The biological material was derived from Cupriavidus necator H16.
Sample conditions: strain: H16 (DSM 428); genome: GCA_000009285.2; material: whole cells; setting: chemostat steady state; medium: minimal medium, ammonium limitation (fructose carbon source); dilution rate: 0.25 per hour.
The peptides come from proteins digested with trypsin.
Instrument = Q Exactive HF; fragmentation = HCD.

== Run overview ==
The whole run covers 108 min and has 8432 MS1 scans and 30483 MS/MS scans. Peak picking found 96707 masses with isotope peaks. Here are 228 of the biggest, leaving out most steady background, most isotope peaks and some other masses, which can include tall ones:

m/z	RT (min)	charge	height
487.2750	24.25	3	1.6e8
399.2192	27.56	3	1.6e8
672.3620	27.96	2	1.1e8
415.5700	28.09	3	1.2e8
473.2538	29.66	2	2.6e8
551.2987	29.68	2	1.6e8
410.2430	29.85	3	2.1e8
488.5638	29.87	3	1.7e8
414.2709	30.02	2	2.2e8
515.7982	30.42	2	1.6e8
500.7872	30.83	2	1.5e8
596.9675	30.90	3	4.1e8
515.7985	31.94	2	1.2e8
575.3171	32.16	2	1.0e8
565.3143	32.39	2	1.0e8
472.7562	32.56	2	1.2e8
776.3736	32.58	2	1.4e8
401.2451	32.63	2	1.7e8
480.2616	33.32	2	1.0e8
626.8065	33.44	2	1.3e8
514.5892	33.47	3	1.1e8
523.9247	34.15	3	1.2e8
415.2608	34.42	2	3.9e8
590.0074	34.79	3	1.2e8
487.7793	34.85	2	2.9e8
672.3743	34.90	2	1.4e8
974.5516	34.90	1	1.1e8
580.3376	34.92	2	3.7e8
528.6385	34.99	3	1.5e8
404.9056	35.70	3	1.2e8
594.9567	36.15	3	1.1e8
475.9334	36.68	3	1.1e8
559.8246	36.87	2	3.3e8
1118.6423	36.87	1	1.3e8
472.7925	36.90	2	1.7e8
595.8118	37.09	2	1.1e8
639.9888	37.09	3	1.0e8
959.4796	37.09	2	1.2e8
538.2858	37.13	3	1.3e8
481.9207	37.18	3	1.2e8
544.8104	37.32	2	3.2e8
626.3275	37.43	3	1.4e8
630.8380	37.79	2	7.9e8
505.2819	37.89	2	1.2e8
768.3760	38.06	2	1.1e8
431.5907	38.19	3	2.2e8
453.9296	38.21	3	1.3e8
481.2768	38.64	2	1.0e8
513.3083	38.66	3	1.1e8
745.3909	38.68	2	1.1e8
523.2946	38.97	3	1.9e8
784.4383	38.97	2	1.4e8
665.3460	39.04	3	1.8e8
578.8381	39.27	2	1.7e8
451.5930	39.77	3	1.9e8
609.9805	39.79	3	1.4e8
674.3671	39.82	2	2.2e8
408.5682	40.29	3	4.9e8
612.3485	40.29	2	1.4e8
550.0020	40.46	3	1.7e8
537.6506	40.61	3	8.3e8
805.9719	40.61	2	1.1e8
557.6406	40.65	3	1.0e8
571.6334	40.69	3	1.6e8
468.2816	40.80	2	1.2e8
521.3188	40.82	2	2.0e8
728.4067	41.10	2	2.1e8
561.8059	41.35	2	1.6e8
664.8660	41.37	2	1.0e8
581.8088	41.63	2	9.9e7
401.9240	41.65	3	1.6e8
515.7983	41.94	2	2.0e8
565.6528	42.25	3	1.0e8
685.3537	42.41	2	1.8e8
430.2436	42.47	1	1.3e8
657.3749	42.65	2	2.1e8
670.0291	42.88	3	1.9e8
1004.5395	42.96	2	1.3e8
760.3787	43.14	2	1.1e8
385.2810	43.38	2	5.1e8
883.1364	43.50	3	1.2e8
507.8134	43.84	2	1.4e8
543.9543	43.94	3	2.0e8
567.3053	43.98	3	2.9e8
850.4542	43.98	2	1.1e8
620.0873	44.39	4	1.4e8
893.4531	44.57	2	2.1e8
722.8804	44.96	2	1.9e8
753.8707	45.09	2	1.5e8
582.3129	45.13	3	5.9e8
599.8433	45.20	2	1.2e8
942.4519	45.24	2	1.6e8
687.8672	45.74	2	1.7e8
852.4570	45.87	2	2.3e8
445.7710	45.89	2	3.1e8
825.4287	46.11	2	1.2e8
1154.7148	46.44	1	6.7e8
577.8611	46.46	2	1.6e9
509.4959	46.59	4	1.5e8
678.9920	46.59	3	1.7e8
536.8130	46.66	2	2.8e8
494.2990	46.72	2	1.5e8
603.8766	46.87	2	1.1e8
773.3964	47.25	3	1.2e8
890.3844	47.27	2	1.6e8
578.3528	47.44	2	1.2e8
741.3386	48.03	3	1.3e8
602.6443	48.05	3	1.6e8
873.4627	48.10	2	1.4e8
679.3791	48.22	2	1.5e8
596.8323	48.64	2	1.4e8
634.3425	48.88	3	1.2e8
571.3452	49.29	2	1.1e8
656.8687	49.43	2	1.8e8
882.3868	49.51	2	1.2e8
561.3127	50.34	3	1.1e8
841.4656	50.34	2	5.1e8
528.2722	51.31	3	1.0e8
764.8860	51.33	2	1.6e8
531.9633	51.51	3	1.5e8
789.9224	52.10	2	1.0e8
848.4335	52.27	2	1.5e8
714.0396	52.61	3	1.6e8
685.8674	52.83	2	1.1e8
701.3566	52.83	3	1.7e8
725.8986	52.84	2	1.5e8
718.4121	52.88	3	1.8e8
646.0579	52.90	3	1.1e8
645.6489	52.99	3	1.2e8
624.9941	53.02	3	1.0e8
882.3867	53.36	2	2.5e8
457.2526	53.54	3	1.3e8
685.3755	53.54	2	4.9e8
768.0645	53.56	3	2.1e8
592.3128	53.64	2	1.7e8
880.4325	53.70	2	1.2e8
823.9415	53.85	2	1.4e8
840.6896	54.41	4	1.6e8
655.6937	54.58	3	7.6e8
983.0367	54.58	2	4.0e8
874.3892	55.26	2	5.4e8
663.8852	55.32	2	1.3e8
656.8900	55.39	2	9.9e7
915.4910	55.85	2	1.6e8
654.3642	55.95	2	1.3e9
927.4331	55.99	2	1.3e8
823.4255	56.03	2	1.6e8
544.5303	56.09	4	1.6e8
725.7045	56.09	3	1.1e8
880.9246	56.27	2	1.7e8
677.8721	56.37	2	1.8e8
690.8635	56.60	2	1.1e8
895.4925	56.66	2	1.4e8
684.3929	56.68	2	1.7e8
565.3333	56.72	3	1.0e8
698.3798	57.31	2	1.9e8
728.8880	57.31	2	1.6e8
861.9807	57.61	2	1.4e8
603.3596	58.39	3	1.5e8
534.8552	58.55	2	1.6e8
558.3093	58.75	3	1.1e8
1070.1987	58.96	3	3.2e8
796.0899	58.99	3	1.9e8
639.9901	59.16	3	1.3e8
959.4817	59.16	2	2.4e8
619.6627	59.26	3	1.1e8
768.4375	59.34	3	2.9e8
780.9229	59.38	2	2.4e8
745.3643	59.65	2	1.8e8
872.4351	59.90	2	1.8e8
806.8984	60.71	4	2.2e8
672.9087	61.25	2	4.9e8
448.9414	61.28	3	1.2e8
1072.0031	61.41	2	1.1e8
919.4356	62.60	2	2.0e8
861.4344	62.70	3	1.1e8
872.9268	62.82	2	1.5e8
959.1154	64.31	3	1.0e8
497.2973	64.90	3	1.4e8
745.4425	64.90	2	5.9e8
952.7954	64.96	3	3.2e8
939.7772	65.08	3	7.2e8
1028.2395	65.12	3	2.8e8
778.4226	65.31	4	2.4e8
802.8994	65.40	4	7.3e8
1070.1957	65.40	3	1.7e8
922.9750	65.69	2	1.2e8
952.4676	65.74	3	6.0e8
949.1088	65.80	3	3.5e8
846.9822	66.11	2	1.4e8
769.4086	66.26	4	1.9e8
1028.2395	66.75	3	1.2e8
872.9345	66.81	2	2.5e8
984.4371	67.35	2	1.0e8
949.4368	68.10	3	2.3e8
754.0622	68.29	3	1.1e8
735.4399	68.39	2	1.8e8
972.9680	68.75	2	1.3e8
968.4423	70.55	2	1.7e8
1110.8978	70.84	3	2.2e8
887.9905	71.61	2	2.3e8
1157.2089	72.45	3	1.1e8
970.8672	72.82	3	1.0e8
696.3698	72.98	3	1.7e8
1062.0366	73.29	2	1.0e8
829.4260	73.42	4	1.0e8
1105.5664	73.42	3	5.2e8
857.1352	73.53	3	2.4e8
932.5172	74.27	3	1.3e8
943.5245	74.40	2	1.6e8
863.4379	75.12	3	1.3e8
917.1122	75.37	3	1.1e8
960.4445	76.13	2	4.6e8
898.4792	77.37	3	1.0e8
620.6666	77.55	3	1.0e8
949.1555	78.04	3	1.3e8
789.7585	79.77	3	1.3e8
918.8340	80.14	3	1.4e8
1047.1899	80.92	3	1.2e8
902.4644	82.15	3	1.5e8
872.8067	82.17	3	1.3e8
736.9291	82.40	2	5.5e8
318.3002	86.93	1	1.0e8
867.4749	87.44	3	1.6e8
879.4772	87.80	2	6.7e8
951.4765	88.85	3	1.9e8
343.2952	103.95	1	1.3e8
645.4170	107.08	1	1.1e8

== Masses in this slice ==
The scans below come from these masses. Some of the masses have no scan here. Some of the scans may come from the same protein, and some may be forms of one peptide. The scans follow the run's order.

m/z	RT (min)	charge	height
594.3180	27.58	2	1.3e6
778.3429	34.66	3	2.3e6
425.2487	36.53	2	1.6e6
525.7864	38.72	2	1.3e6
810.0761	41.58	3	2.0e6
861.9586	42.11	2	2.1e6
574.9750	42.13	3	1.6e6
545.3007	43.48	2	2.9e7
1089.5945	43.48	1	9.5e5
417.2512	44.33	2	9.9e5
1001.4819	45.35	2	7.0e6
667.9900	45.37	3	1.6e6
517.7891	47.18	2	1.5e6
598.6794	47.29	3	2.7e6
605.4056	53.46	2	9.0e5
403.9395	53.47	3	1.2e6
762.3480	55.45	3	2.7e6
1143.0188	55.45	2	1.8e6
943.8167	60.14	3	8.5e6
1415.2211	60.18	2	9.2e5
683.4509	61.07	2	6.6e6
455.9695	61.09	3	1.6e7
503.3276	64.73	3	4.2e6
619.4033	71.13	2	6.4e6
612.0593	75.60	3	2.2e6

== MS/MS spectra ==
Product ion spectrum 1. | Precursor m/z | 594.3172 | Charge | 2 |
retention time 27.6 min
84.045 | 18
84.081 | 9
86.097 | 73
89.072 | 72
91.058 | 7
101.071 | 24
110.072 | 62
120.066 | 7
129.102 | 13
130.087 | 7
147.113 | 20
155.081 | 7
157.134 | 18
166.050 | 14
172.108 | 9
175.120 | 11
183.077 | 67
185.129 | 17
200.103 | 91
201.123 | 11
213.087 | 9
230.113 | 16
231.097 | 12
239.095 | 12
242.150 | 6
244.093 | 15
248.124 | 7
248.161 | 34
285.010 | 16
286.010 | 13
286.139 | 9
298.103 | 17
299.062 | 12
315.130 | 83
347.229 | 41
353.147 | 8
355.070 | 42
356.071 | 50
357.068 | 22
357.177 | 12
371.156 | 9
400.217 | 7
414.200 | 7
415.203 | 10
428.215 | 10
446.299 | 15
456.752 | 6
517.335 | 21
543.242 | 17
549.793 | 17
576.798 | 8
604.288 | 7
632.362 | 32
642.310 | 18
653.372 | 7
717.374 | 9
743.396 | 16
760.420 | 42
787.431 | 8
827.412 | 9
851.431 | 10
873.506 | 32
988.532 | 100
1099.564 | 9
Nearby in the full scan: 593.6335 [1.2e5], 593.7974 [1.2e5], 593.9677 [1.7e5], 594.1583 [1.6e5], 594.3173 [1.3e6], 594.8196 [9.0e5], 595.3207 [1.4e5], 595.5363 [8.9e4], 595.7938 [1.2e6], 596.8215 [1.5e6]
Likeliest peptide: AQDLQDAVVTK, probability 0.99
From: Uncharacterized conserved protein (H16_A2820, Q0K7X3)
Assignments:
m/z 988.532: y9
m/z 200.103: b2
m/z 315.130: b3
m/z 86.097: L/I immonium
m/z 183.077: b2-NH3
m/z 760.420: y7
m/z 347.229: y3
m/z 248.161: y2
m/z 632.362: y6
m/z 873.506: y8
m/z 101.071: Q immonium
m/z 517.335: y5
m/z 147.113: y1
m/z 84.045: Q-NH3 immonium
m/z 549.793: y10-H2O++
m/z 298.103: b3-NH3
m/z 743.396: y7-NH3
m/z 244.093: int(QD)
m/z 446.299: y4
m/z 129.102: y1-H2O
m/z 357.177: int(QDL)
m/z 201.123: int(VT)
m/z 428.215: b4
m/z 286.139: int(DAV)
m/z 84.081: K-NH3 immonium
m/z 172.108: a2
m/z 1099.564: y10-NH3
m/z 400.217: a4
m/z 130.087: y1-NH3
m/z 414.200: int(QDAV)
m/z 242.150: int(LQ)

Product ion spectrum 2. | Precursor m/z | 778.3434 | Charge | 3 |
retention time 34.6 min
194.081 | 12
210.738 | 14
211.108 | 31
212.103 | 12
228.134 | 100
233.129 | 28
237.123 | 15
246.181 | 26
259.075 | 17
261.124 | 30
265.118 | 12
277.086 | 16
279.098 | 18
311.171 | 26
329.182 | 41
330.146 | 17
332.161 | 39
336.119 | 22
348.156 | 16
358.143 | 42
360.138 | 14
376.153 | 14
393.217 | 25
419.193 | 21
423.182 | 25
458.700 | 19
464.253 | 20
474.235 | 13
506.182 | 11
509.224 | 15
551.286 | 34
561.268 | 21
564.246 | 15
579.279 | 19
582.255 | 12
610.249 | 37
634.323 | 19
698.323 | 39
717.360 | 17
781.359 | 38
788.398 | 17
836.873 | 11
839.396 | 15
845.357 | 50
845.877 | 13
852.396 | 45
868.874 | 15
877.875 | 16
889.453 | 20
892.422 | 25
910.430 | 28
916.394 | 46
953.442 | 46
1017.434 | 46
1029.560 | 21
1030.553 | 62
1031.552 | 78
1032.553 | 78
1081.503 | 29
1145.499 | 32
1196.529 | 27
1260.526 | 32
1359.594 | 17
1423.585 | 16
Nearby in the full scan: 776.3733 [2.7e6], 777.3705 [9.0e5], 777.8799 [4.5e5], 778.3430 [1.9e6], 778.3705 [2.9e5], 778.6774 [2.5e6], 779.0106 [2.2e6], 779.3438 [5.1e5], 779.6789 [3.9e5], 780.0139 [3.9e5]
Likeliest peptide: VQTYSPYAYDGATAMM[Dioxidation]SAM[Oxidation]VK, probability 0.45 / VQTYSPYAYDGATAM[Dioxidation]MSAM[Oxidation]VK, probability 0.45
Positional isomers that this scan does not fully resolve.
From: ABC-type transporter, periplasmic component: HAAT family (H16_A3630, Q0K5N4)
Assignments for the leading candidate:
m/z 228.134: b2
m/z 845.357: y7
m/z 953.442: y9-CH4SO
m/z 1017.434: y9
m/z 916.394: y8
m/z 852.396: y8-CH4SO
m/z 329.182: b3
m/z 332.161: int(PYA)
m/z 781.359: y7-CH4SO
m/z 610.249: int(PYAYD)
m/z 551.286: y5
m/z 1260.526: y12
m/z 1145.499: y11
m/z 211.108: b2-NH3
m/z 261.124: int(PY)
m/z 1081.503: y11-CH4SO
m/z 910.430: b8
m/z 233.129: int(PY-CO)
m/z 1196.529: y12-CH4SO
m/z 246.181: y2
m/z 311.171: b3-H2O
m/z 423.182: y7++
m/z 892.422: b8-H2O
m/z 393.217: y3
m/z 336.119: int(YDG)
m/z 419.193: int(SPYA)
m/z 561.268: b5-H2O
m/z 464.253: y4
m/z 458.700: y8++
m/z 579.279: b5
m/z 279.098: int(YD)
m/z 330.146: int(YSP-H2O)
m/z 1359.594: y13-CH4SO
m/z 877.875: y16++
m/z 1423.585: y13
m/z 348.156: int(YSP)
m/z 564.246: y11-H2O++
m/z 839.396: b7
m/z 509.224: y9++
m/z 868.874: y16-H2O++
m/z 237.123: int(TY-CO)
m/z 845.877: y16-CH4SO++
m/z 474.235: b4-H2O
m/z 265.118: int(TY)

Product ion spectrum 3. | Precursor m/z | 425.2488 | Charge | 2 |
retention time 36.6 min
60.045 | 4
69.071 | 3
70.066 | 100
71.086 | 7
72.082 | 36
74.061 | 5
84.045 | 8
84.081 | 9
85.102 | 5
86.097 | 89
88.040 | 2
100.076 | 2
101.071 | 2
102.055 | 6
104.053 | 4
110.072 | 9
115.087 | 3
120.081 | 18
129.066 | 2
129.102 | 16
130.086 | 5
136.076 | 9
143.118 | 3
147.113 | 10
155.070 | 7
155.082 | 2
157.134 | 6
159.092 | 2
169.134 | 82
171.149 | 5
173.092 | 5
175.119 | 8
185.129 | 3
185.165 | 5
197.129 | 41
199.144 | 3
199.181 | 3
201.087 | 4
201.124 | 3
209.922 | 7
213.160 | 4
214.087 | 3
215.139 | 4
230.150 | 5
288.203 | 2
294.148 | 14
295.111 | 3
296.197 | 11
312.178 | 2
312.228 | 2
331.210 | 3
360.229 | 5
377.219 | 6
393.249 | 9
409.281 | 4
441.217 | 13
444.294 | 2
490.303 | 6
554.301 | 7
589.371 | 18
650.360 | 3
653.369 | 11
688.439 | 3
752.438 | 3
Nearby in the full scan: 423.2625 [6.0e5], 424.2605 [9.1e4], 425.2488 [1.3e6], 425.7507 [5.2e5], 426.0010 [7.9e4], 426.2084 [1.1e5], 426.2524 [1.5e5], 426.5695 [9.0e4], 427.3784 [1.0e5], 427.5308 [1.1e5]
Likeliest peptide: PVVLFM[Oxidation]K, probability 0.99
From: Glutaredoxin (H16_A3343, Q0K6F9)
Assignments:
m/z 70.066: P immonium
m/z 86.097: L/I immonium
m/z 169.134: a2
m/z 197.129: b2
m/z 72.082: V immonium
m/z 120.081: F immonium
m/z 589.371: y5-CH4SO
m/z 129.102: y1-H2O
m/z 294.148: y2
m/z 441.217: y3
m/z 653.369: y5
m/z 296.197: b3
m/z 147.113: y1
m/z 84.081: K-NH3 immonium
m/z 393.249: precursor-CH4SO++
m/z 554.301: y4
m/z 377.219: y3-CH4SO
m/z 490.303: y4-CH4SO
m/z 171.149: int(VV-CO)
m/z 130.086: y1-NH3
m/z 360.229: int(VLF)
m/z 230.150: y2-CH4SO
m/z 185.165: int(VL-CO)
m/z 213.160: int(VL)
m/z 104.053: M immonium
m/z 409.281: b4
m/z 295.111: int(FM[Oxidation])
m/z 688.439: y6-CH4SO
m/z 752.438: y6
m/z 199.144: int(VV)
m/z 312.228: int(VVL)

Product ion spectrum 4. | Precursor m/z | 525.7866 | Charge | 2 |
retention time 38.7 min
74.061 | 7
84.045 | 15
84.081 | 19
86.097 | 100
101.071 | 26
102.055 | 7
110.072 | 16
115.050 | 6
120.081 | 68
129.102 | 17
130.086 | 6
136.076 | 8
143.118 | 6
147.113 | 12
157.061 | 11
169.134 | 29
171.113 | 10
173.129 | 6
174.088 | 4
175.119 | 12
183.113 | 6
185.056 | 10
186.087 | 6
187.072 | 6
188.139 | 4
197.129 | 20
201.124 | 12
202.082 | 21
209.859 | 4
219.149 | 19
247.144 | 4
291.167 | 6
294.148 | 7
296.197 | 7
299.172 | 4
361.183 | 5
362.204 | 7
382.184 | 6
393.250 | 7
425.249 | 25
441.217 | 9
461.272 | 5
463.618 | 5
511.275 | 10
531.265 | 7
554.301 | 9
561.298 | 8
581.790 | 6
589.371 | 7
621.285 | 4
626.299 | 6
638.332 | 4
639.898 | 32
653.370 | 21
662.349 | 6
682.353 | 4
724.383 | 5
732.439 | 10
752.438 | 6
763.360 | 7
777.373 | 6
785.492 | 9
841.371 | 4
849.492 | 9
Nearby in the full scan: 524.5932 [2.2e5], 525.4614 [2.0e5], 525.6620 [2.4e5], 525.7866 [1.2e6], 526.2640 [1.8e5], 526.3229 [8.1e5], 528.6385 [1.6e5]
Relative to scan 3, this peptide measures about 201.08 Da heavier. Shared peaks include scan 3's y1, y2, y3, y4, y5 and y6.
Likeliest peptide: SNPVVLFM[Oxidation]K, probability 0.99
From: Glutaredoxin (H16_A3343, Q0K6F9)
Assignments:
m/z 86.097: L/I immonium
m/z 120.081: F immonium
m/z 169.134: int(PV-CO)
m/z 425.249: y7++
m/z 653.370: y5
m/z 202.082: b2
m/z 197.129: int(PV)
m/z 84.081: K-NH3 immonium
m/z 129.102: y1-H2O
m/z 147.113: y1
m/z 185.056: b2-NH3
m/z 849.492: y7
m/z 441.217: y3
m/z 554.301: y4
m/z 785.492: y7-CH4SO
m/z 296.197: int(PVV)
m/z 589.371: y5-CH4SO
m/z 294.148: y2
m/z 393.250: y7-CH4SO++
m/z 130.086: y1-NH3
m/z 752.438: y6
m/z 174.088: a2

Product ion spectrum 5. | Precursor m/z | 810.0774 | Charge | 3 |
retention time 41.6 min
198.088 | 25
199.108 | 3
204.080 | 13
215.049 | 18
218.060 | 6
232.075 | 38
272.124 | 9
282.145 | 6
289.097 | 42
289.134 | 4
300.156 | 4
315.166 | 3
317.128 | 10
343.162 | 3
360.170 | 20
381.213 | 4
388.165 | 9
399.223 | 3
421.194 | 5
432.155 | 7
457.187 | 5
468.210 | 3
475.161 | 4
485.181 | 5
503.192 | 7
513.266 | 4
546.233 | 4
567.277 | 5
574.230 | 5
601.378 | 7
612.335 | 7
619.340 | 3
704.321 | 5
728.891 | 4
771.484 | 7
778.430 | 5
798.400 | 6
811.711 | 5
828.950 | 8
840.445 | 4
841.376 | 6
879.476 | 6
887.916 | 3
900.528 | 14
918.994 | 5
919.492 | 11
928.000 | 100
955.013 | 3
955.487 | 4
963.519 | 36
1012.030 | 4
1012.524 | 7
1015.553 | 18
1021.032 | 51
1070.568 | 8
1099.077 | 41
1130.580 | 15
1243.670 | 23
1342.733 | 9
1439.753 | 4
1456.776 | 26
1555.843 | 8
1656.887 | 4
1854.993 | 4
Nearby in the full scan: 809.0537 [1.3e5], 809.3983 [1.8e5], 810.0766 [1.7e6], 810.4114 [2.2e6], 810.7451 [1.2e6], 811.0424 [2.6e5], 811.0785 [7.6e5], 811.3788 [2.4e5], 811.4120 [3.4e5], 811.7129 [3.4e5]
Likeliest peptide: AC[Carbamidomethyl]GVDAPTTVNVLDDEGIRQGIK, probability 0.99
From: Glutaredoxin (H16_A3343, Q0K6F9)
Assignments:
m/z 928.000: y17++
m/z 1021.032: y19++
m/z 289.097: b3
m/z 1099.077: y21++
m/z 232.075: b2
m/z 963.519: y18++
m/z 1456.776: y13
m/z 1243.670: y11
m/z 360.170: a4
m/z 1015.553: y9
m/z 1130.580: y10
m/z 900.528: y8
m/z 204.080: a2
m/z 919.492: y17-NH3++
m/z 317.128: int(C[Carbamidomethyl]GV)
m/z 1342.733: y12
m/z 272.124: int(GVD)
m/z 388.165: b4
m/z 828.950: y15++
m/z 1070.568: y20++
m/z 1555.843: y14
m/z 601.378: y5
m/z 771.484: y7
m/z 503.192: b5
m/z 432.155: int(C[Carbamidomethyl]GVD)
m/z 612.335: int(PTTVNV)
m/z 1012.524: y19-NH3++
m/z 879.476: y16++
m/z 218.060: int(C[Carbamidomethyl]G)
m/z 282.145: int(PTT-H2O)
m/z 574.230: b6
m/z 918.994: y17-H2O++
m/z 485.181: b5-H2O
m/z 778.430: y14++
m/z 513.266: int(PTTVN)
m/z 1656.887: y15
m/z 546.233: a6
m/z 300.156: int(PTT)
m/z 1439.753: y13-NH3
m/z 728.891: y13++
m/z 1854.993: y17
m/z 1012.030: y19-H2O++
m/z 955.013: y18-NH3++
m/z 399.223: int(PTTV)
m/z 315.166: int(TVN)
m/z 343.162: int(GVDA)
m/z 199.108: int(PT)

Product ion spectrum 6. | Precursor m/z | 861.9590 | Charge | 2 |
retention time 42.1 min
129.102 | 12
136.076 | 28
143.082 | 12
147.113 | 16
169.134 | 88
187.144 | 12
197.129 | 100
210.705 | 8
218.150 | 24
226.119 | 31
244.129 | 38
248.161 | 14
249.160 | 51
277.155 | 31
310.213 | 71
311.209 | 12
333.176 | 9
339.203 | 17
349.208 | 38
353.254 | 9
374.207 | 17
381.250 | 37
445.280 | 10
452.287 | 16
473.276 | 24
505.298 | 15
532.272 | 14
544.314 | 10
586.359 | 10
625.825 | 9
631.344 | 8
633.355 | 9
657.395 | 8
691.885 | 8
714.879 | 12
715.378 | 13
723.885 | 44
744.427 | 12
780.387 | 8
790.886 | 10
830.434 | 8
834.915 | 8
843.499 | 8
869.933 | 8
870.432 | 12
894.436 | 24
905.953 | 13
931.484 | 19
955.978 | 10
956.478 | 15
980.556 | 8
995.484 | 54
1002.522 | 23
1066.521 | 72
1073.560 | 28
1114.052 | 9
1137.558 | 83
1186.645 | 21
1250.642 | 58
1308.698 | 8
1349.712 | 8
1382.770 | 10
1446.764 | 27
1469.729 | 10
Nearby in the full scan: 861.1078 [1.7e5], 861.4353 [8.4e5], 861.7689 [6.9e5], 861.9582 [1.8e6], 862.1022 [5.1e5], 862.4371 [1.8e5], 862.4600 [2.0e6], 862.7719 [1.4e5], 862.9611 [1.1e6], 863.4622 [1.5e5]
Likeliest peptide: YLPVLAATNM[Oxidation]QGVTTK, probability 0.99
From: ABC-type transporter, periplasmic component: HAAT family (H16_A3630, Q0K5N4)
Assignments:
m/z 197.129: int(PV)
m/z 169.134: int(PV-CO)
m/z 1137.558: y11
m/z 1066.521: y10
m/z 310.213: int(LPV)
m/z 1250.642: y12
m/z 995.484: y9
m/z 249.160: a2
m/z 723.885: y14++
m/z 244.129: int(AAT)
m/z 349.208: y3
m/z 381.250: int(PVLA)
m/z 277.155: b2
m/z 226.119: int(AAT-H2O)
m/z 136.076: Y immonium
m/z 1073.560: y11-CH4SO
m/z 1446.764: y14
m/z 473.276: b4
m/z 894.436: y8
m/z 1002.522: y10-CH4SO
m/z 1186.645: y12-CH4SO
m/z 931.484: y9-CH4SO
m/z 374.207: b3
m/z 452.287: int(PVLAA)
m/z 147.113: y1
m/z 505.298: y5
m/z 248.161: y2
m/z 715.378: y14-NH3++
m/z 714.879: y14-H2O++
m/z 129.102: y1-H2O
m/z 143.082: int(AA)
m/z 445.280: a4
m/z 1382.770: y14-CH4SO
m/z 586.359: b5
m/z 625.825: y12++
m/z 633.355: y6
m/z 691.885: y14-CH4SO++
m/z 657.395: b6
m/z 830.434: y8-CH4SO
m/z 1349.712: y13
m/z 780.387: y7

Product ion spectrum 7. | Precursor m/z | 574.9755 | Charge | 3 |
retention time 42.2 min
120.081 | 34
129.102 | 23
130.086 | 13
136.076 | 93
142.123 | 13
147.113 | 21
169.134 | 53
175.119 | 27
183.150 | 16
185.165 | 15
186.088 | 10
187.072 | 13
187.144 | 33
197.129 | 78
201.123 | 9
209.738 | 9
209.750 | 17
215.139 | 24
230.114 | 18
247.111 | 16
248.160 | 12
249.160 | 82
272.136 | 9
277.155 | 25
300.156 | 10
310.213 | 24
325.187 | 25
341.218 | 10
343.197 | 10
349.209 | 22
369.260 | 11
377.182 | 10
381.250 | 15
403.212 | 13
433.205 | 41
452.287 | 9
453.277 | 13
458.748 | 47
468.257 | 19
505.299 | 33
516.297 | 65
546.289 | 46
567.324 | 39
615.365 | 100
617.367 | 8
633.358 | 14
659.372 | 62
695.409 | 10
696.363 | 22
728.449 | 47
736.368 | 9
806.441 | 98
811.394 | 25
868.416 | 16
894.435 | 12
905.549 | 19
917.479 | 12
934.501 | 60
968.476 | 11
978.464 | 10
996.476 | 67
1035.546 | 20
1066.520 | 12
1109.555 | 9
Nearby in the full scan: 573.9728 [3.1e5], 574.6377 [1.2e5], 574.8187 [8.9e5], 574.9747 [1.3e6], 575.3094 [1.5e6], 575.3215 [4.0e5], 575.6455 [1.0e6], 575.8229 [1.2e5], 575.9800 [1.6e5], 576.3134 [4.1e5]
The same neutral mass as scan 6, in a different charge state and at about the same time. Shared peaks include that scan's b2, y1, y2, y3, y5, y6, y8 and y10.
Likeliest peptide: YLPVLAATNM[Oxidation]QGVTTK, probability 0.99
From: ABC-type transporter, periplasmic component: HAAT family (H16_A3630, Q0K5N4)
Assignments:
m/z 136.076: Y immonium
m/z 249.160: a2
m/z 505.299: y5
m/z 277.155: b2
m/z 129.102: y1-H2O
m/z 349.209: y3
m/z 147.113: y1
m/z 633.358: y6
m/z 130.086: y1-NH3
m/z 248.160: y2
m/z 1066.520: y10
m/z 894.435: y8
m/z 978.464: y9-NH3

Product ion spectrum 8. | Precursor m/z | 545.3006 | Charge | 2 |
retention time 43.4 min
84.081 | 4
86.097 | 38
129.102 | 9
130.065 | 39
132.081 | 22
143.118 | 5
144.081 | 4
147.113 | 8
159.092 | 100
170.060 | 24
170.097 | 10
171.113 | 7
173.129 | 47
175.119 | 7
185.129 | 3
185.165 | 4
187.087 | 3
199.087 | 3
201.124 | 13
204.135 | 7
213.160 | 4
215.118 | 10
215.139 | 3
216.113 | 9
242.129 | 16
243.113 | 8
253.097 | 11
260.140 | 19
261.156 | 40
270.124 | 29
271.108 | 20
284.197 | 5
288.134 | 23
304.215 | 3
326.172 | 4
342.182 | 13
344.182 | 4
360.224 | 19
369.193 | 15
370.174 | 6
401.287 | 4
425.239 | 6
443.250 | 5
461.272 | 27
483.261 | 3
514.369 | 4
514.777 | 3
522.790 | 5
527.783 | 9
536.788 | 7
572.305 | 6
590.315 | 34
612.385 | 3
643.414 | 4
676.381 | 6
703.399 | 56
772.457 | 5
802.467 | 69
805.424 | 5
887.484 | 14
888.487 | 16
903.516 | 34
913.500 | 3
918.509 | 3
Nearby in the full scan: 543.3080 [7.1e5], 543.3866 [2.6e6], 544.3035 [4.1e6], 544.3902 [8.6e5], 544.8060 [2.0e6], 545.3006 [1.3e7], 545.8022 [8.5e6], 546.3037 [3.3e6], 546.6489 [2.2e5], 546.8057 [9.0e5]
Likeliest peptide: WTVLETVGGK, probability 0.99
From: ABC-type transporter, periplasmic component: HAAT family (H16_A3630, Q0K5N4)
Assignments:
m/z 159.092: W immonium
m/z 802.467: y8
m/z 703.399: y7
m/z 173.129: int(TV-CO)
m/z 261.156: y3
m/z 86.097: L/I immonium
m/z 590.315: y6
m/z 903.516: y9
m/z 270.124: b2-H2O
m/z 461.272: y5
m/z 288.134: b2
m/z 260.140: a2
m/z 360.224: y4
m/z 369.193: b3-H2O
m/z 201.124: int(TV)
m/z 129.102: y1-H2O
m/z 147.113: y1
m/z 204.135: y2
m/z 536.788: precursor-NH3++
m/z 572.305: y6-H2O
m/z 443.250: int(TVLE)
m/z 84.081: K-NH3 immonium
m/z 213.160: int(VL)
m/z 185.165: int(VL-CO)
m/z 344.182: int(LET)
m/z 326.172: int(LET-H2O)
Likely also present: VALEAM[Oxidation]VLAR, 2+, precursor 544.81. Ions: b2 171.113, y1 175.119, b3 284.197, y6 676.381, y7 805.424, y8 918.509

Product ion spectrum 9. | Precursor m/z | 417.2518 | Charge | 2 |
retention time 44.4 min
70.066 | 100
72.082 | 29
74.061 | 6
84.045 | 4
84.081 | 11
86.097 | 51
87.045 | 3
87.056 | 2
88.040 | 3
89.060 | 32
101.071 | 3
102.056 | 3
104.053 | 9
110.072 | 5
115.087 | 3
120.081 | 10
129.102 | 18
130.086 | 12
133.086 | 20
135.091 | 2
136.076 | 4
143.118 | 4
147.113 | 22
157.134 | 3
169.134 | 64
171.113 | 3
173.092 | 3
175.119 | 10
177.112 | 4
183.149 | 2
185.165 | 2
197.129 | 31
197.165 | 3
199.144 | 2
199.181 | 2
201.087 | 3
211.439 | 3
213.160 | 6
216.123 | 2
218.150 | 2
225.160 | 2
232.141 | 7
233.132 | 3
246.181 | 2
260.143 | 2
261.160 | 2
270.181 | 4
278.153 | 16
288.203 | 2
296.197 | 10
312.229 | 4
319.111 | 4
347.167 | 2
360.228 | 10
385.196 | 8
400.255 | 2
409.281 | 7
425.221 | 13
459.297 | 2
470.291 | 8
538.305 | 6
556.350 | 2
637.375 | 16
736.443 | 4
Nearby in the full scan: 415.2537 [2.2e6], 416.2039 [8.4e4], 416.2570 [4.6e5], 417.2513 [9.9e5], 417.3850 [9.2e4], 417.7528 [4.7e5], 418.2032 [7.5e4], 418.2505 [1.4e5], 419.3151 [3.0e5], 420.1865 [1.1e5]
Compared with scan 3, the neutral mass is about 15.99 Da lighter. The peaks in common include scan 3's b2, b3, b4 and y1. Moved by the same mass: that scan's y2 to 278.153, y3 to 425.221, y4 to 538.305, y5 to 637.375, y6 to 736.443.
Likeliest peptide: PVVLFMK, probability 0.99
From: Glutaredoxin (H16_A3343, Q0K6F9)
Assignments:
m/z 70.066: P immonium
m/z 169.134: a2
m/z 86.097: L/I immonium
m/z 197.129: b2
m/z 72.082: V immonium
m/z 147.113: y1
m/z 129.102: y1-H2O
m/z 278.153: y2
m/z 637.375: y5
m/z 425.221: y3
m/z 130.086: y1-NH3
m/z 84.081: K-NH3 immonium
m/z 296.197: b3
m/z 120.081: F immonium
m/z 360.228: int(VLF)
m/z 104.053: M immonium
m/z 409.281: b4
m/z 538.305: y4
m/z 213.160: int(VL)
m/z 312.229: int(VVL)
m/z 736.443: y6
m/z 199.144: int(VV)
m/z 185.165: int(VL-CO)
m/z 261.160: int(LF)
m/z 459.297: int(VVLF)
m/z 556.350: b5
m/z 260.143: y2-H2O

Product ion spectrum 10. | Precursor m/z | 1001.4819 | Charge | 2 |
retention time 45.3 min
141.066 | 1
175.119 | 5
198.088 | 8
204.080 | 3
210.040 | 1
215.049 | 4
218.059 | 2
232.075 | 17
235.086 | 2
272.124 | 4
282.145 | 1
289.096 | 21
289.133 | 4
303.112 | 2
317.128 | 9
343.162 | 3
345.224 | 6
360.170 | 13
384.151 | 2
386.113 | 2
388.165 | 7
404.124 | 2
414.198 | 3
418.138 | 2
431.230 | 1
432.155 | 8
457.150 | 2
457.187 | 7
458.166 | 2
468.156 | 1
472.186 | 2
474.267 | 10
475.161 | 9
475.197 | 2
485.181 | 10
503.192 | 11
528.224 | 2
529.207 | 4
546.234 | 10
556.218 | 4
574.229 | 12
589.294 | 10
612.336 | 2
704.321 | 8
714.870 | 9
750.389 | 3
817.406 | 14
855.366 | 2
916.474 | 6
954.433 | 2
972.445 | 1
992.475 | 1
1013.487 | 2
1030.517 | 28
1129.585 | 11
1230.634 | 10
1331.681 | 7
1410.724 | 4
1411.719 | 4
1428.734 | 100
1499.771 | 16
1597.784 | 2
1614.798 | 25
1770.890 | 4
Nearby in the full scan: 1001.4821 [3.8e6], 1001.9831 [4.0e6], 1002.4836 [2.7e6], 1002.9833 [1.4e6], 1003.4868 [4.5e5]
Relative to scan 5, the neutral mass is about 426.26 Da lighter. Shared peaks include scan 5's b2, b3, b4, b5 and b6. Moved by the same mass: scan 5's y5 to 175.119 (y1 here), y7 to 345.224 (y3 here), y8 to 474.267 (y4 here), y9 to 589.294 (y5 here), y10 to 704.321 (y6 here).
Likeliest peptide: AC[Carbamidomethyl]GVDAPTTVNVLDDEGIR, probability 0.99
From: Glutaredoxin (H16_A3343, Q0K6F9)
Assignments:
m/z 1428.734: y13
m/z 1030.517: y9
m/z 1614.798: y15
m/z 289.096: b3
m/z 232.075: b2
m/z 1499.771: y14
m/z 817.406: y7
m/z 360.170: a4
m/z 574.229: b6
m/z 503.192: b5
m/z 1129.585: y10
m/z 1230.634: y11
m/z 485.181: b5-H2O
m/z 589.294: y5
m/z 474.267: y4
m/z 546.234: a6
m/z 714.870: y13++
m/z 317.128: int(C[Carbamidomethyl]GV)
m/z 704.321: y6
m/z 432.155: int(C[Carbamidomethyl]GVD)
m/z 1331.681: y12
m/z 388.165: b4
m/z 345.224: y3
m/z 916.474: y8
m/z 175.119: y1
m/z 1411.719: y13-NH3
m/z 1410.724: y13-H2O
m/z 556.218: b6-H2O
m/z 1770.890: y17
m/z 272.124: int(GVD)
m/z 204.080: a2
m/z 343.162: int(GVDA)
m/z 750.389: y14++
m/z 218.059: int(C[Carbamidomethyl]G)
m/z 954.433: b10-H2O
m/z 475.197: a5
m/z 1597.784: y15-NH3
m/z 612.336: int(PTTVNV)
m/z 1013.487: y9-NH3
m/z 855.366: b9-H2O
m/z 972.445: b10
m/z 992.475: precursor-H2O++

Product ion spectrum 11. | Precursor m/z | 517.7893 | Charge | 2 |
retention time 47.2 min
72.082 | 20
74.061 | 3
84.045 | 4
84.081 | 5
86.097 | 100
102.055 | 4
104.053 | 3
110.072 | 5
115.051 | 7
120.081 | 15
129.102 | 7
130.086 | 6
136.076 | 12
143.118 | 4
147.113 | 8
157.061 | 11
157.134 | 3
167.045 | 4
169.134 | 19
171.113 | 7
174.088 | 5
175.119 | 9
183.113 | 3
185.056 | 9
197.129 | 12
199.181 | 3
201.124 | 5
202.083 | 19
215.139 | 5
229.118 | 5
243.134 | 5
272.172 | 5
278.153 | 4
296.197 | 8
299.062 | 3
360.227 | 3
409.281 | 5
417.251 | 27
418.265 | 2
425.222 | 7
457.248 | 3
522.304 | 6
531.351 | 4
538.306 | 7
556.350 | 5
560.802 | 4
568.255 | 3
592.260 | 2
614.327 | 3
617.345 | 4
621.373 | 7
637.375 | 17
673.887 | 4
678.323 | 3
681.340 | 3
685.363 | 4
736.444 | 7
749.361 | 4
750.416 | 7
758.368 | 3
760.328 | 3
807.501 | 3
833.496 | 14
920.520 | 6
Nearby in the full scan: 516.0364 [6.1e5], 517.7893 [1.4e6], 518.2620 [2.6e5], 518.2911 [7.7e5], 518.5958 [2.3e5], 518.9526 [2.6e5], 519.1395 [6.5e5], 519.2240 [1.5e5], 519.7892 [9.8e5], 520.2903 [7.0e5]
Compared with scan 4, the neutral mass is about 15.99 Da lighter. Shared peaks include scan 4's b2 and y1. Moved by the same mass: that scan's y2 to 278.153, y3 to 425.222, y4 to 538.306, y5 to 637.375, y6 to 736.444.
Likeliest peptide: SNPVVLFMK, probability 0.99
From: Glutaredoxin (H16_A3343, Q0K6F9)
Assignments:
m/z 86.097: L/I immonium
m/z 417.251: y7++
m/z 72.082: V immonium
m/z 202.083: b2
m/z 169.134: int(PV-CO)
m/z 637.375: y5
m/z 120.081: F immonium
m/z 833.496: y7
m/z 197.129: int(PV)
m/z 185.056: b2-NH3
m/z 296.197: int(PVV)
m/z 147.113: y1
m/z 736.444: y6
m/z 538.306: y4
m/z 129.102: y1-H2O
m/z 425.222: y3
m/z 130.086: y1-NH3
m/z 409.281: int(PVVL)
m/z 84.081: K-NH3 immonium
m/z 556.350: int(PVVLF)
m/z 174.088: a2
m/z 278.153: y2
m/z 360.227: int(VLF)
m/z 104.053: M immonium

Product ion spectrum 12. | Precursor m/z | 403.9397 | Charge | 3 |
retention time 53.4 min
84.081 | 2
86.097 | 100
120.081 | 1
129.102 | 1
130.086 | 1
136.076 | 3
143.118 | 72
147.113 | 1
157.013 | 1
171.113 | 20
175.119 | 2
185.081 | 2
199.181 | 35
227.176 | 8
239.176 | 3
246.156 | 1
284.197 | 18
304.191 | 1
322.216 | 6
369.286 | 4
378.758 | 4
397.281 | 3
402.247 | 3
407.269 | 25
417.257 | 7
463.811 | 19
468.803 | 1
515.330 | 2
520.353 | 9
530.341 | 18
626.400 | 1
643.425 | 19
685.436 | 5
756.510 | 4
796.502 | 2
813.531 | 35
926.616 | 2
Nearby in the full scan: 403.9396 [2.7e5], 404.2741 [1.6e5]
Likeliest peptide: GLLIGLLLNRK, probability 0.99
From: Uncharacterized conserved protein (H16_A2820, Q0K7X3)
Assignments:
m/z 86.097: L/I immonium
m/z 143.118: a2
m/z 199.181: int(LL-CO)
m/z 813.531: y7
m/z 407.269: y7++
m/z 171.113: b2
m/z 643.425: y5
m/z 463.811: y8++
m/z 530.341: y4
m/z 284.197: b3
m/z 520.353: y9++
m/z 227.176: int(LL)
m/z 417.257: y3
m/z 322.216: y5++
m/z 369.286: a4
m/z 378.758: y6++
m/z 756.510: y6
m/z 397.281: b4
m/z 796.502: y7-NH3
m/z 84.081: K-NH3 immonium
m/z 926.616: y8
m/z 129.102: y1-H2O
m/z 147.113: y1
m/z 626.400: y5-NH3
m/z 130.086: y1-NH3

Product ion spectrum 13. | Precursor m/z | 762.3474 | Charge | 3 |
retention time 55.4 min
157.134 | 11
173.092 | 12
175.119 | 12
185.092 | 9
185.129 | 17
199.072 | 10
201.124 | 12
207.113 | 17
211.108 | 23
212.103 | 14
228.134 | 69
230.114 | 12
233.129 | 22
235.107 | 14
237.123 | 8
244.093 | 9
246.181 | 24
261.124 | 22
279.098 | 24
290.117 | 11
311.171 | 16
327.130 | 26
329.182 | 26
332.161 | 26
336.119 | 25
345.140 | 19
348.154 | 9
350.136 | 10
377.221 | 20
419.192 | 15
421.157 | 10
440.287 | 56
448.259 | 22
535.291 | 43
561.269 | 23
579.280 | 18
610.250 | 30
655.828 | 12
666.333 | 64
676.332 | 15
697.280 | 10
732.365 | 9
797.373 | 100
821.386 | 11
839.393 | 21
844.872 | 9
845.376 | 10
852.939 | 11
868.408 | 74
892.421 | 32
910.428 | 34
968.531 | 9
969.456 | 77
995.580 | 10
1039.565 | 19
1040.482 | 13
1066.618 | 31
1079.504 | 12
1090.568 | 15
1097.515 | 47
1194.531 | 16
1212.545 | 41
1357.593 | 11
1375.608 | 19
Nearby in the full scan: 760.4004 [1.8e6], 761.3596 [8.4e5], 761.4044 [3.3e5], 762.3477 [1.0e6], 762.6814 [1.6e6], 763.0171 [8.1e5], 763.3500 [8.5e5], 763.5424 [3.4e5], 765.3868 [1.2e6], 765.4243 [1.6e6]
Likeliest peptide: VQTYSPYAYDGATAMMSAMVK, probability 0.99
From: ABC-type transporter, periplasmic component: HAAT family (H16_A3630, Q0K5N4)
Assignments:
m/z 797.373: y7
m/z 969.456: y9
m/z 868.408: y8
m/z 228.134: b2
m/z 666.333: y6
m/z 1097.515: y11
m/z 535.291: y5
m/z 1212.545: y12
m/z 910.428: b8
m/z 892.421: b8-H2O
m/z 610.250: int(PYAYD)
m/z 329.182: b3
m/z 332.161: int(PYA)
m/z 336.119: int(YDG)
m/z 279.098: int(YD)
m/z 246.181: y2
m/z 211.108: b2-NH3
m/z 561.269: b5-H2O
m/z 233.129: int(PY-CO)
m/z 448.259: y4
m/z 261.124: int(PY)
m/z 839.393: b7
m/z 377.221: y3
m/z 1375.608: y13
m/z 345.140: int(DGAT)
m/z 579.280: b5
m/z 207.113: int(YA-CO)
m/z 1194.531: y12-H2O
m/z 311.171: b3-H2O
m/z 419.192: int(SPYA)
m/z 676.332: b6
m/z 212.103: int(QT-H2O)
m/z 235.107: int(YA)
m/z 230.114: int(QT)
m/z 1079.504: y11-H2O
m/z 173.092: int(AT)
m/z 290.117: int(MSA)
m/z 1357.593: y13-H2O
m/z 821.386: b7-H2O
m/z 845.376: y16-NH3++
m/z 421.157: int(AMMS)
m/z 350.136: int(AYD)
m/z 348.154: int(YSP)
m/z 844.872: y16-H2O++
m/z 185.092: int(SP)
m/z 244.093: int(DGA)

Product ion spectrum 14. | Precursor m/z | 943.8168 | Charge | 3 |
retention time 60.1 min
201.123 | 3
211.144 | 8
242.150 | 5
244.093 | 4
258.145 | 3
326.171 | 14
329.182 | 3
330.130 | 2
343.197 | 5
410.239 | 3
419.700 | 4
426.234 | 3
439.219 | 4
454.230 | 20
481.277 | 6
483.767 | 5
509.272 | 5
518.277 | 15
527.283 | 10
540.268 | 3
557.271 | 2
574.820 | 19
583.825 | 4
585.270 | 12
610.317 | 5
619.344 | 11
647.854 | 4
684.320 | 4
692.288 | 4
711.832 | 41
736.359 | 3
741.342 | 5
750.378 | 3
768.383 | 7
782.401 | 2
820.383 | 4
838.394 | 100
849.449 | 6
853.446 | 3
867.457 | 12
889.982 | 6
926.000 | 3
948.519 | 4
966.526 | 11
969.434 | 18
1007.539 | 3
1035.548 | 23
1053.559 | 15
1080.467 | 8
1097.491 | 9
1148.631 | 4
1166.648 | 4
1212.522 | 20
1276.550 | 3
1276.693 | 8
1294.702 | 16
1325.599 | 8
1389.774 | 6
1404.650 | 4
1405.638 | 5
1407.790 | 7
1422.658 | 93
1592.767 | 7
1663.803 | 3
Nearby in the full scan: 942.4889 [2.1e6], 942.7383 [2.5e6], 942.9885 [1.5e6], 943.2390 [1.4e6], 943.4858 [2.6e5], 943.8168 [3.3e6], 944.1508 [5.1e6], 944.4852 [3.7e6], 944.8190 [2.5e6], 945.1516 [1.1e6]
Likeliest peptide: LAGPAAEGTVVSLAGLPLDQMPGGSTYEK, probability 0.99
From: ABC-type transporter, periplasmic component: HAAT family (H16_A3630, Q0K5N4)
Assignments:
m/z 838.394: y8
m/z 1422.658: y13
m/z 711.832: y13++
m/z 1035.548: b12-H2O
m/z 454.230: int(PLDQ)
m/z 1212.522: y11
m/z 969.434: y9
m/z 1294.702: b15
m/z 1053.559: b12
m/z 326.171: int(PLD)
m/z 867.457: b10
m/z 585.270: int(PLDQM)
m/z 966.526: b11
m/z 1097.491: y10
m/z 1276.693: b15-H2O
m/z 1080.467: y10-NH3
m/z 1325.599: y12
m/z 211.144: int(LP)
m/z 1407.790: b16
m/z 1592.767: y15
m/z 768.383: b9
m/z 849.449: b10-H2O
m/z 481.277: b6
m/z 1389.774: b16-H2O
m/z 1405.638: y13-NH3
m/z 242.150: b3
m/z 741.342: y7
m/z 610.317: b7
m/z 1404.650: y13-H2O
m/z 820.383: y8-H2O
m/z 684.320: y6
m/z 1148.631: b13-H2O
m/z 948.519: b11-H2O
m/z 244.093: int(DQ)
m/z 1166.648: b13
m/z 419.700: y8++
m/z 439.219: y3
m/z 540.268: y4
m/z 1663.803: y16
m/z 329.182: int(SLAG)
m/z 750.378: b9-H2O
m/z 410.239: b5
m/z 201.123: int(TV)
m/z 258.145: y2-H2O

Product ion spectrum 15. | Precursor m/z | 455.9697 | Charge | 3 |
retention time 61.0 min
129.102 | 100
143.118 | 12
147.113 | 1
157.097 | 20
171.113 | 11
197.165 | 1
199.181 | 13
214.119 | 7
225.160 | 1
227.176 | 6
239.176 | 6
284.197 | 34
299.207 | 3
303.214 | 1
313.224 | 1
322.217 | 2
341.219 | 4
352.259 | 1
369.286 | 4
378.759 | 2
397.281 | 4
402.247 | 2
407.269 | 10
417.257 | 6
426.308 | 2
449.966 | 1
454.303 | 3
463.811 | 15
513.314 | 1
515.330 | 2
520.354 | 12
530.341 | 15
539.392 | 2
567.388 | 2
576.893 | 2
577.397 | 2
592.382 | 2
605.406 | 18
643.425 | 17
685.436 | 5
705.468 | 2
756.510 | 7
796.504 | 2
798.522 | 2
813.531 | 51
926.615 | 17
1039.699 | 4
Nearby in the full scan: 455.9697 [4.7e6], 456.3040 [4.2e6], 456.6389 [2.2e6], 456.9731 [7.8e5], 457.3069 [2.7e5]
Against scan 12, this peptide measures about 156.09 Da heavier. Shared peaks include that scan's y5++, y6, y6++, y7, y7++, y8, y8++ and y9++.
Likeliest peptide: GVGLLIGLLLNRK, probability 0.99
From: Uncharacterized conserved protein (H16_A2820, Q0K7X3)
Assignments:
m/z 129.102: a2
m/z 813.531: y7
m/z 284.197: int(GLL)
m/z 157.097: b2
m/z 605.406: y11++
m/z 926.615: y8
m/z 643.425: y5
m/z 530.341: y4
m/z 463.811: y8++
m/z 199.181: int(LL-CO)
m/z 520.354: y9++
m/z 143.118: int(GL-CO)
m/z 171.113: int(GL)
m/z 407.269: y7++
m/z 214.119: b3
m/z 756.510: y6
m/z 417.257: y3
m/z 227.176: int(LL)
m/z 1039.699: y9
m/z 397.281: int(GLLI)
m/z 341.219: int(LLN)
m/z 454.303: int(LLLN)
m/z 796.504: y7-NH3
m/z 322.217: y5++
m/z 378.759: y6++
m/z 577.397: y10++ 13C
m/z 705.468: b8-H2O
m/z 592.382: b7-H2O
m/z 576.893: y10++
m/z 449.966: precursor-H2O+++
m/z 513.314: y4-NH3
m/z 303.214: y2
m/z 147.113: y1

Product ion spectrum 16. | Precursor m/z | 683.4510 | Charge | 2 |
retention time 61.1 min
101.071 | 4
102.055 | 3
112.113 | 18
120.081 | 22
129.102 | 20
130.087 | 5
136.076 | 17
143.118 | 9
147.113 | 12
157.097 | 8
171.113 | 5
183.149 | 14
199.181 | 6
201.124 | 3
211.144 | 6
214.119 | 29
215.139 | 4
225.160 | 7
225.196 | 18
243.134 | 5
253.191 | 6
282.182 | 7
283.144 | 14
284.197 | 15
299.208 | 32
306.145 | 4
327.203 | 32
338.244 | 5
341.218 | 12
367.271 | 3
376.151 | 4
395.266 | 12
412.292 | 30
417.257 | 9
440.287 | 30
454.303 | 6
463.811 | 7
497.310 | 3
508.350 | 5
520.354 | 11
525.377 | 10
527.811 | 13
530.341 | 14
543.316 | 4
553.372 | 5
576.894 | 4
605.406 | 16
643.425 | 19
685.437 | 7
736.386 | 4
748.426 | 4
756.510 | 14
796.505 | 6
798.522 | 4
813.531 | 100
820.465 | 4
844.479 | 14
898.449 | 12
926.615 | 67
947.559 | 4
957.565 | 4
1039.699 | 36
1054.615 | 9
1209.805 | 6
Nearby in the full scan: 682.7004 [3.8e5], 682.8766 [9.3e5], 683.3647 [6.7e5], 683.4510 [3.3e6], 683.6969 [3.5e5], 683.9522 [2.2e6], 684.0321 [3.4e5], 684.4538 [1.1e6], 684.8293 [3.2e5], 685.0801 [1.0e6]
The same neutral mass as scan 15, in a different charge state and at about the same time. Recurring here: scan 15's y6, y7, y8, y8++, y9, y9++, y10++ and y11++.
Likeliest peptide: GVGLLIGLLLNRK, probability 0.99
From: Uncharacterized conserved protein (H16_A2820, Q0K7X3)
Assignments:
m/z 813.531: y7
m/z 926.615: y8
m/z 1039.699: y9
m/z 299.208: a4
m/z 327.203: b4
m/z 412.292: a5
m/z 440.287: b5
m/z 214.119: b3
m/z 129.102: a2
m/z 643.425: y5
m/z 605.406: y11++
m/z 284.197: int(GLL)
m/z 530.341: y4
m/z 756.510: y6
m/z 147.113: y1
m/z 341.218: int(LLN)
m/z 520.354: y9++
m/z 525.377: a6
m/z 143.118: int(GL-CO)
m/z 417.257: y3
m/z 157.097: b2
m/z 463.811: y8++
m/z 454.303: int(LLLN)
m/z 1209.805: y11
m/z 796.505: y7-NH3
m/z 171.113: int(GL)
m/z 553.372: b6
m/z 130.087: y1-NH3
m/z 576.894: y10++

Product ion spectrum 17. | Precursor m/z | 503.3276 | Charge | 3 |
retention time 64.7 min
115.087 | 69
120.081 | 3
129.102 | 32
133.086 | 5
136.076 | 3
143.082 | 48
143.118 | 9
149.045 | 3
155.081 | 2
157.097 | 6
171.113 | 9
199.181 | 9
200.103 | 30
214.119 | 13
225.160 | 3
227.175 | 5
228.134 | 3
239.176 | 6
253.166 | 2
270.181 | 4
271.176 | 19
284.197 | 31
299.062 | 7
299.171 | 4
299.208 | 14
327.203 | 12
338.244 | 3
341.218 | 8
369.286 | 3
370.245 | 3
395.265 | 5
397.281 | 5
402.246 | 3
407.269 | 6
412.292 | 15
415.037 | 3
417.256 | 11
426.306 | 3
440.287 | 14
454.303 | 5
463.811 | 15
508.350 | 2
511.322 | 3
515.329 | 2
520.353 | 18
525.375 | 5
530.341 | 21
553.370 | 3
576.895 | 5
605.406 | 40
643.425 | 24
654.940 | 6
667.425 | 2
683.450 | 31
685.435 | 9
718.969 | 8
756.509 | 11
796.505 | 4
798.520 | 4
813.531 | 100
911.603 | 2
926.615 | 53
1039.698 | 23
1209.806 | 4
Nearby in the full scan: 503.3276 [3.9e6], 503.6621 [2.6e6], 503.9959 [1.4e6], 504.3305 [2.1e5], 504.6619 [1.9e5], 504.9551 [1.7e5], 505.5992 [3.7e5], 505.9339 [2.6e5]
Compared with scan 16, this peptide measures about 142.07 Da heavier. The peaks in common include scan 16's y7, y8, y8++, y9, y9++, y10++, y11 and y11++. Shifted by that mass: that scan's b2 to 299.171 (b4 here).
Likeliest peptide: AAGVGLLIGLLLNRK, probability 0.99
From: Uncharacterized conserved protein (H16_A2820, Q0K7X3)
Assignments:
m/z 813.531: y7
m/z 115.087: a2
m/z 926.615: y8
m/z 143.082: b2
m/z 605.406: y11++
m/z 129.102: y1-H2O
m/z 284.197: int(GLL)
m/z 683.450: y13++
m/z 200.103: b3
m/z 643.425: y5
m/z 1039.698: y9
m/z 530.341: y4
m/z 271.176: a4
m/z 520.353: y9++
m/z 463.811: y8++
m/z 214.119: int(GVG)
m/z 327.203: int(GVGL)
m/z 756.509: y6
m/z 417.256: y3
m/z 171.113: int(GL)
m/z 143.118: int(GL-CO)
m/z 199.181: int(LL-CO)
m/z 718.969: y14++
m/z 341.218: int(LLN)
m/z 157.097: int(GV)
m/z 407.269: y7++
m/z 654.940: y12++
m/z 227.175: int(LL)
m/z 397.281: int(GLLI)
m/z 454.303: int(LLLN)
m/z 576.895: y10++
m/z 796.505: y7-NH3
m/z 299.171: b4
m/z 1209.806: y11
m/z 270.181: int(VGL)
m/z 228.134: int(LN)
m/z 370.245: y6-NH3++

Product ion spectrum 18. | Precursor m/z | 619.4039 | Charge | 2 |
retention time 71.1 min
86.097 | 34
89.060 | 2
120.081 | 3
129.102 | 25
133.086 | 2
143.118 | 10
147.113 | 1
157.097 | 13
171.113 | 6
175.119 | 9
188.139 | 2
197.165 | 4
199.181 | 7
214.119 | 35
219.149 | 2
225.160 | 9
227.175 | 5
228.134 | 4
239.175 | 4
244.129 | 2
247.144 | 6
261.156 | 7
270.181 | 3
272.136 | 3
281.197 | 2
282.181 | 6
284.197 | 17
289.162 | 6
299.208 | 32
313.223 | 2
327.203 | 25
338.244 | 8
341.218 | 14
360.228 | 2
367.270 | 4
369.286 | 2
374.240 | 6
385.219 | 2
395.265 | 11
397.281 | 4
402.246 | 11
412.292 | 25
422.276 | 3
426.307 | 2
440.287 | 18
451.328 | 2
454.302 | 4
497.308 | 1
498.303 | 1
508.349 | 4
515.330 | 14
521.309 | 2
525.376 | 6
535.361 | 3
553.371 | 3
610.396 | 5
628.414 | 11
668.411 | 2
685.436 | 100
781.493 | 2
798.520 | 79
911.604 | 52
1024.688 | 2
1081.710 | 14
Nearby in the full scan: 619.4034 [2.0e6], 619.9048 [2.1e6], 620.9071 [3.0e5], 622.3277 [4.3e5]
Against scan 15, this peptide measures about 128.09 Da lighter. Shared peaks include scan 15's b2 and b3. Shifted by that mass: scan 15's y2 to 175.119 (y1 here), y3 to 289.162 (y2 here), y4 to 402.246 (y3 here), y5 to 515.330 (y4 here), y6 to 628.414 (y5 here).
Likeliest peptide: GVGLLIGLLLNR, probability 0.99
From: Uncharacterized conserved protein (H16_A2820, Q0K7X3)
Assignments:
m/z 685.436: y6
m/z 798.520: y7
m/z 911.604: y8
m/z 214.119: b3
m/z 86.097: L/I immonium
m/z 299.208: a4
m/z 327.203: b4
m/z 412.292: a5
m/z 129.102: a2
m/z 440.287: b5
m/z 284.197: int(GLL)
m/z 1081.710: y10
m/z 341.218: int(LLN)
m/z 515.330: y4
m/z 157.097: b2
m/z 402.246: y3
m/z 628.414: y5
m/z 143.118: int(GL-CO)
m/z 175.119: y1
m/z 199.181: int(LL-CO)
m/z 289.162: y2
m/z 525.376: a6
m/z 171.113: int(GL)
m/z 227.175: int(LL)
m/z 610.396: b7
m/z 397.281: int(GLLI)
m/z 454.302: int(LLLN)
m/z 228.134: int(LN)
m/z 535.361: b6-H2O
m/z 272.136: y2-NH3
m/z 270.181: int(VGL)
m/z 422.276: b5-H2O
m/z 553.371: b6
m/z 781.493: y7-NH3
m/z 1024.688: y9
m/z 668.411: y6-NH3
m/z 385.219: y3-NH3
m/z 498.303: y4-NH3

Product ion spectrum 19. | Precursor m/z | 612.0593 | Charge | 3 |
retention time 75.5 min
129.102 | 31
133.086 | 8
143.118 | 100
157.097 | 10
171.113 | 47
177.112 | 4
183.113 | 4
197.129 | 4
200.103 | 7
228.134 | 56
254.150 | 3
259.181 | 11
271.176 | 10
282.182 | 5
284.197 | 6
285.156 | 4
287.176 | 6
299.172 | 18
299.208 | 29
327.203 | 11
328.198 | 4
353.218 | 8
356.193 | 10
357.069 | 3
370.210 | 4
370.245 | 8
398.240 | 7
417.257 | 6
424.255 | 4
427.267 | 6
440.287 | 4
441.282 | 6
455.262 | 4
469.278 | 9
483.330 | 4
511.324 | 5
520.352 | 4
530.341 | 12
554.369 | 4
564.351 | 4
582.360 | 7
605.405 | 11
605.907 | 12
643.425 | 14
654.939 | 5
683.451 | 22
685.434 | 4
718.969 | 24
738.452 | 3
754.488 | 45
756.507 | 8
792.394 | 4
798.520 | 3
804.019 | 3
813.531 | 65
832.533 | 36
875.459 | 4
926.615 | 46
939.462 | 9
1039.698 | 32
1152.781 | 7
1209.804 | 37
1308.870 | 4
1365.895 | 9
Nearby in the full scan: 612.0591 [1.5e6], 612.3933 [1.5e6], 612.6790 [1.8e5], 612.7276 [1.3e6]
Compared with scan 17, this peptide measures about 326.20 Da heavier. Shared peaks include scan 17's y8, y9, y9++, y11, y11++, y12++, y13++ and y14++. Shifted by that mass: scan 17's b2 to 469.278 (b6 here).
Likeliest peptide: AVGVAAGVGLLIGLLLNRK, probability 0.99
From: Uncharacterized conserved protein (H16_A2820, Q0K7X3)
Assignments:
m/z 143.118: a2
m/z 813.531: y7
m/z 228.134: b3
m/z 171.113: b2
m/z 926.615: y8
m/z 754.488: y15++
m/z 1209.804: y11
m/z 832.533: y17++
m/z 1039.698: y9
m/z 129.102: y1-H2O
m/z 299.208: a4
m/z 718.969: y14++
m/z 683.451: y13++
m/z 299.172: int(GVAA)
m/z 643.425: y5
m/z 530.341: y4
m/z 605.907: y11++ 13C
m/z 327.203: b4
m/z 605.405: y11++
m/z 157.097: int(VG)
m/z 1365.895: y13
m/z 469.278: b6
m/z 756.507: y6
m/z 370.245: y6-NH3++
m/z 200.103: int(AAG)
m/z 398.240: b5
m/z 1152.781: y10
m/z 417.257: y3
m/z 441.282: a6
m/z 284.197: int(GLL)
m/z 654.939: y12++
m/z 285.156: int(AGVG)
m/z 1308.870: y12
m/z 520.352: y9++
m/z 804.019: y16++

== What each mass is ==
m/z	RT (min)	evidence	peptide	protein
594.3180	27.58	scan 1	AQDLQDAVVTK	Uncharacterized conserved protein (Q0K7X3)
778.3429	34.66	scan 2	VQTYSPYAYDGATAMM[Dioxidation]SAM[Oxidation]VK (site uncertain)	ABC-type transporter, periplasmic component: HAAT family (Q0K5N4)
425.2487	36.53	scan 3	PVVLFM[Oxidation]K	Glutaredoxin (Q0K6F9)
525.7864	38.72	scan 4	SNPVVLFM[Oxidation]K	Glutaredoxin (Q0K6F9)
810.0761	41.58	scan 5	AC[Carbamidomethyl]GVDAPTTVNVLDDEGIRQGIK	Glutaredoxin (Q0K6F9)
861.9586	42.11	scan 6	YLPVLAATNM[Oxidation]QGVTTK	ABC-type transporter, periplasmic component: HAAT family (Q0K5N4)
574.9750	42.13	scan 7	YLPVLAATNM[Oxidation]QGVTTK	ABC-type transporter, periplasmic component: HAAT family (Q0K5N4)
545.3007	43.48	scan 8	WTVLETVGGK	ABC-type transporter, periplasmic component: HAAT family (Q0K5N4)
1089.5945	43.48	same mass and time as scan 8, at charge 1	WTVLETVGGK	ABC-type transporter, periplasmic component: HAAT family (Q0K5N4)
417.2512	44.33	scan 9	PVVLFMK	Glutaredoxin (Q0K6F9)
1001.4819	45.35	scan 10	AC[Carbamidomethyl]GVDAPTTVNVLDDEGIR	Glutaredoxin (Q0K6F9)
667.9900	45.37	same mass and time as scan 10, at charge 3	AC[Carbamidomethyl]GVDAPTTVNVLDDEGIR	Glutaredoxin (Q0K6F9)
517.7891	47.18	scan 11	SNPVVLFMK	Glutaredoxin (Q0K6F9)
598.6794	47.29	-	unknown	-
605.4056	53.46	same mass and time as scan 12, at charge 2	GLLIGLLLNRK	Uncharacterized conserved protein (Q0K7X3)
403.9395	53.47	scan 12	GLLIGLLLNRK	Uncharacterized conserved protein (Q0K7X3)
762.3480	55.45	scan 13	VQTYSPYAYDGATAMMSAMVK	ABC-type transporter, periplasmic component: HAAT family (Q0K5N4)
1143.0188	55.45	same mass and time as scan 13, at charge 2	VQTYSPYAYDGATAMMSAMVK	ABC-type transporter, periplasmic component: HAAT family (Q0K5N4)
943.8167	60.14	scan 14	LAGPAAEGTVVSLAGLPLDQMPGGSTYEK	ABC-type transporter, periplasmic component: HAAT family (Q0K5N4)
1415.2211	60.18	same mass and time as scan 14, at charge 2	LAGPAAEGTVVSLAGLPLDQMPGGSTYEK	ABC-type transporter, periplasmic component: HAAT family (Q0K5N4)
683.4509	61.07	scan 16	GVGLLIGLLLNRK	Uncharacterized conserved protein (Q0K7X3)
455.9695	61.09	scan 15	GVGLLIGLLLNRK	Uncharacterized conserved protein (Q0K7X3)
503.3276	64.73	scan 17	AAGVGLLIGLLLNRK	Uncharacterized conserved protein (Q0K7X3)
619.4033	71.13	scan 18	GVGLLIGLLLNR	Uncharacterized conserved protein (Q0K7X3)
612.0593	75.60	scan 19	AVGVAAGVGLLIGLLLNRK	Uncharacterized conserved protein (Q0K7X3)

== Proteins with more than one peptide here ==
- Scans 1, 12, 15, 16, 17, 18 and 19: 6 peptides of Uncharacterized conserved protein (H16_A2820, Q0K7X3). These scans cover residues 61-71 and 90-108 of its 108 residues.
- Scans 2, 6, 7, 8, 13 and 14: 4 peptides of ABC-type transporter, periplasmic component: HAAT family (H16_A3630, Q0K5N4). These scans cover residues 267-295, 305-325, 334-349 and 374-383 of its 383 residues.
- Scans 3, 4, 5, 9, 10 and 11: 4 peptides of Glutaredoxin (H16_A3343, Q0K6F9). These scans cover residues 35-43 and 63-85 of its 124 residues.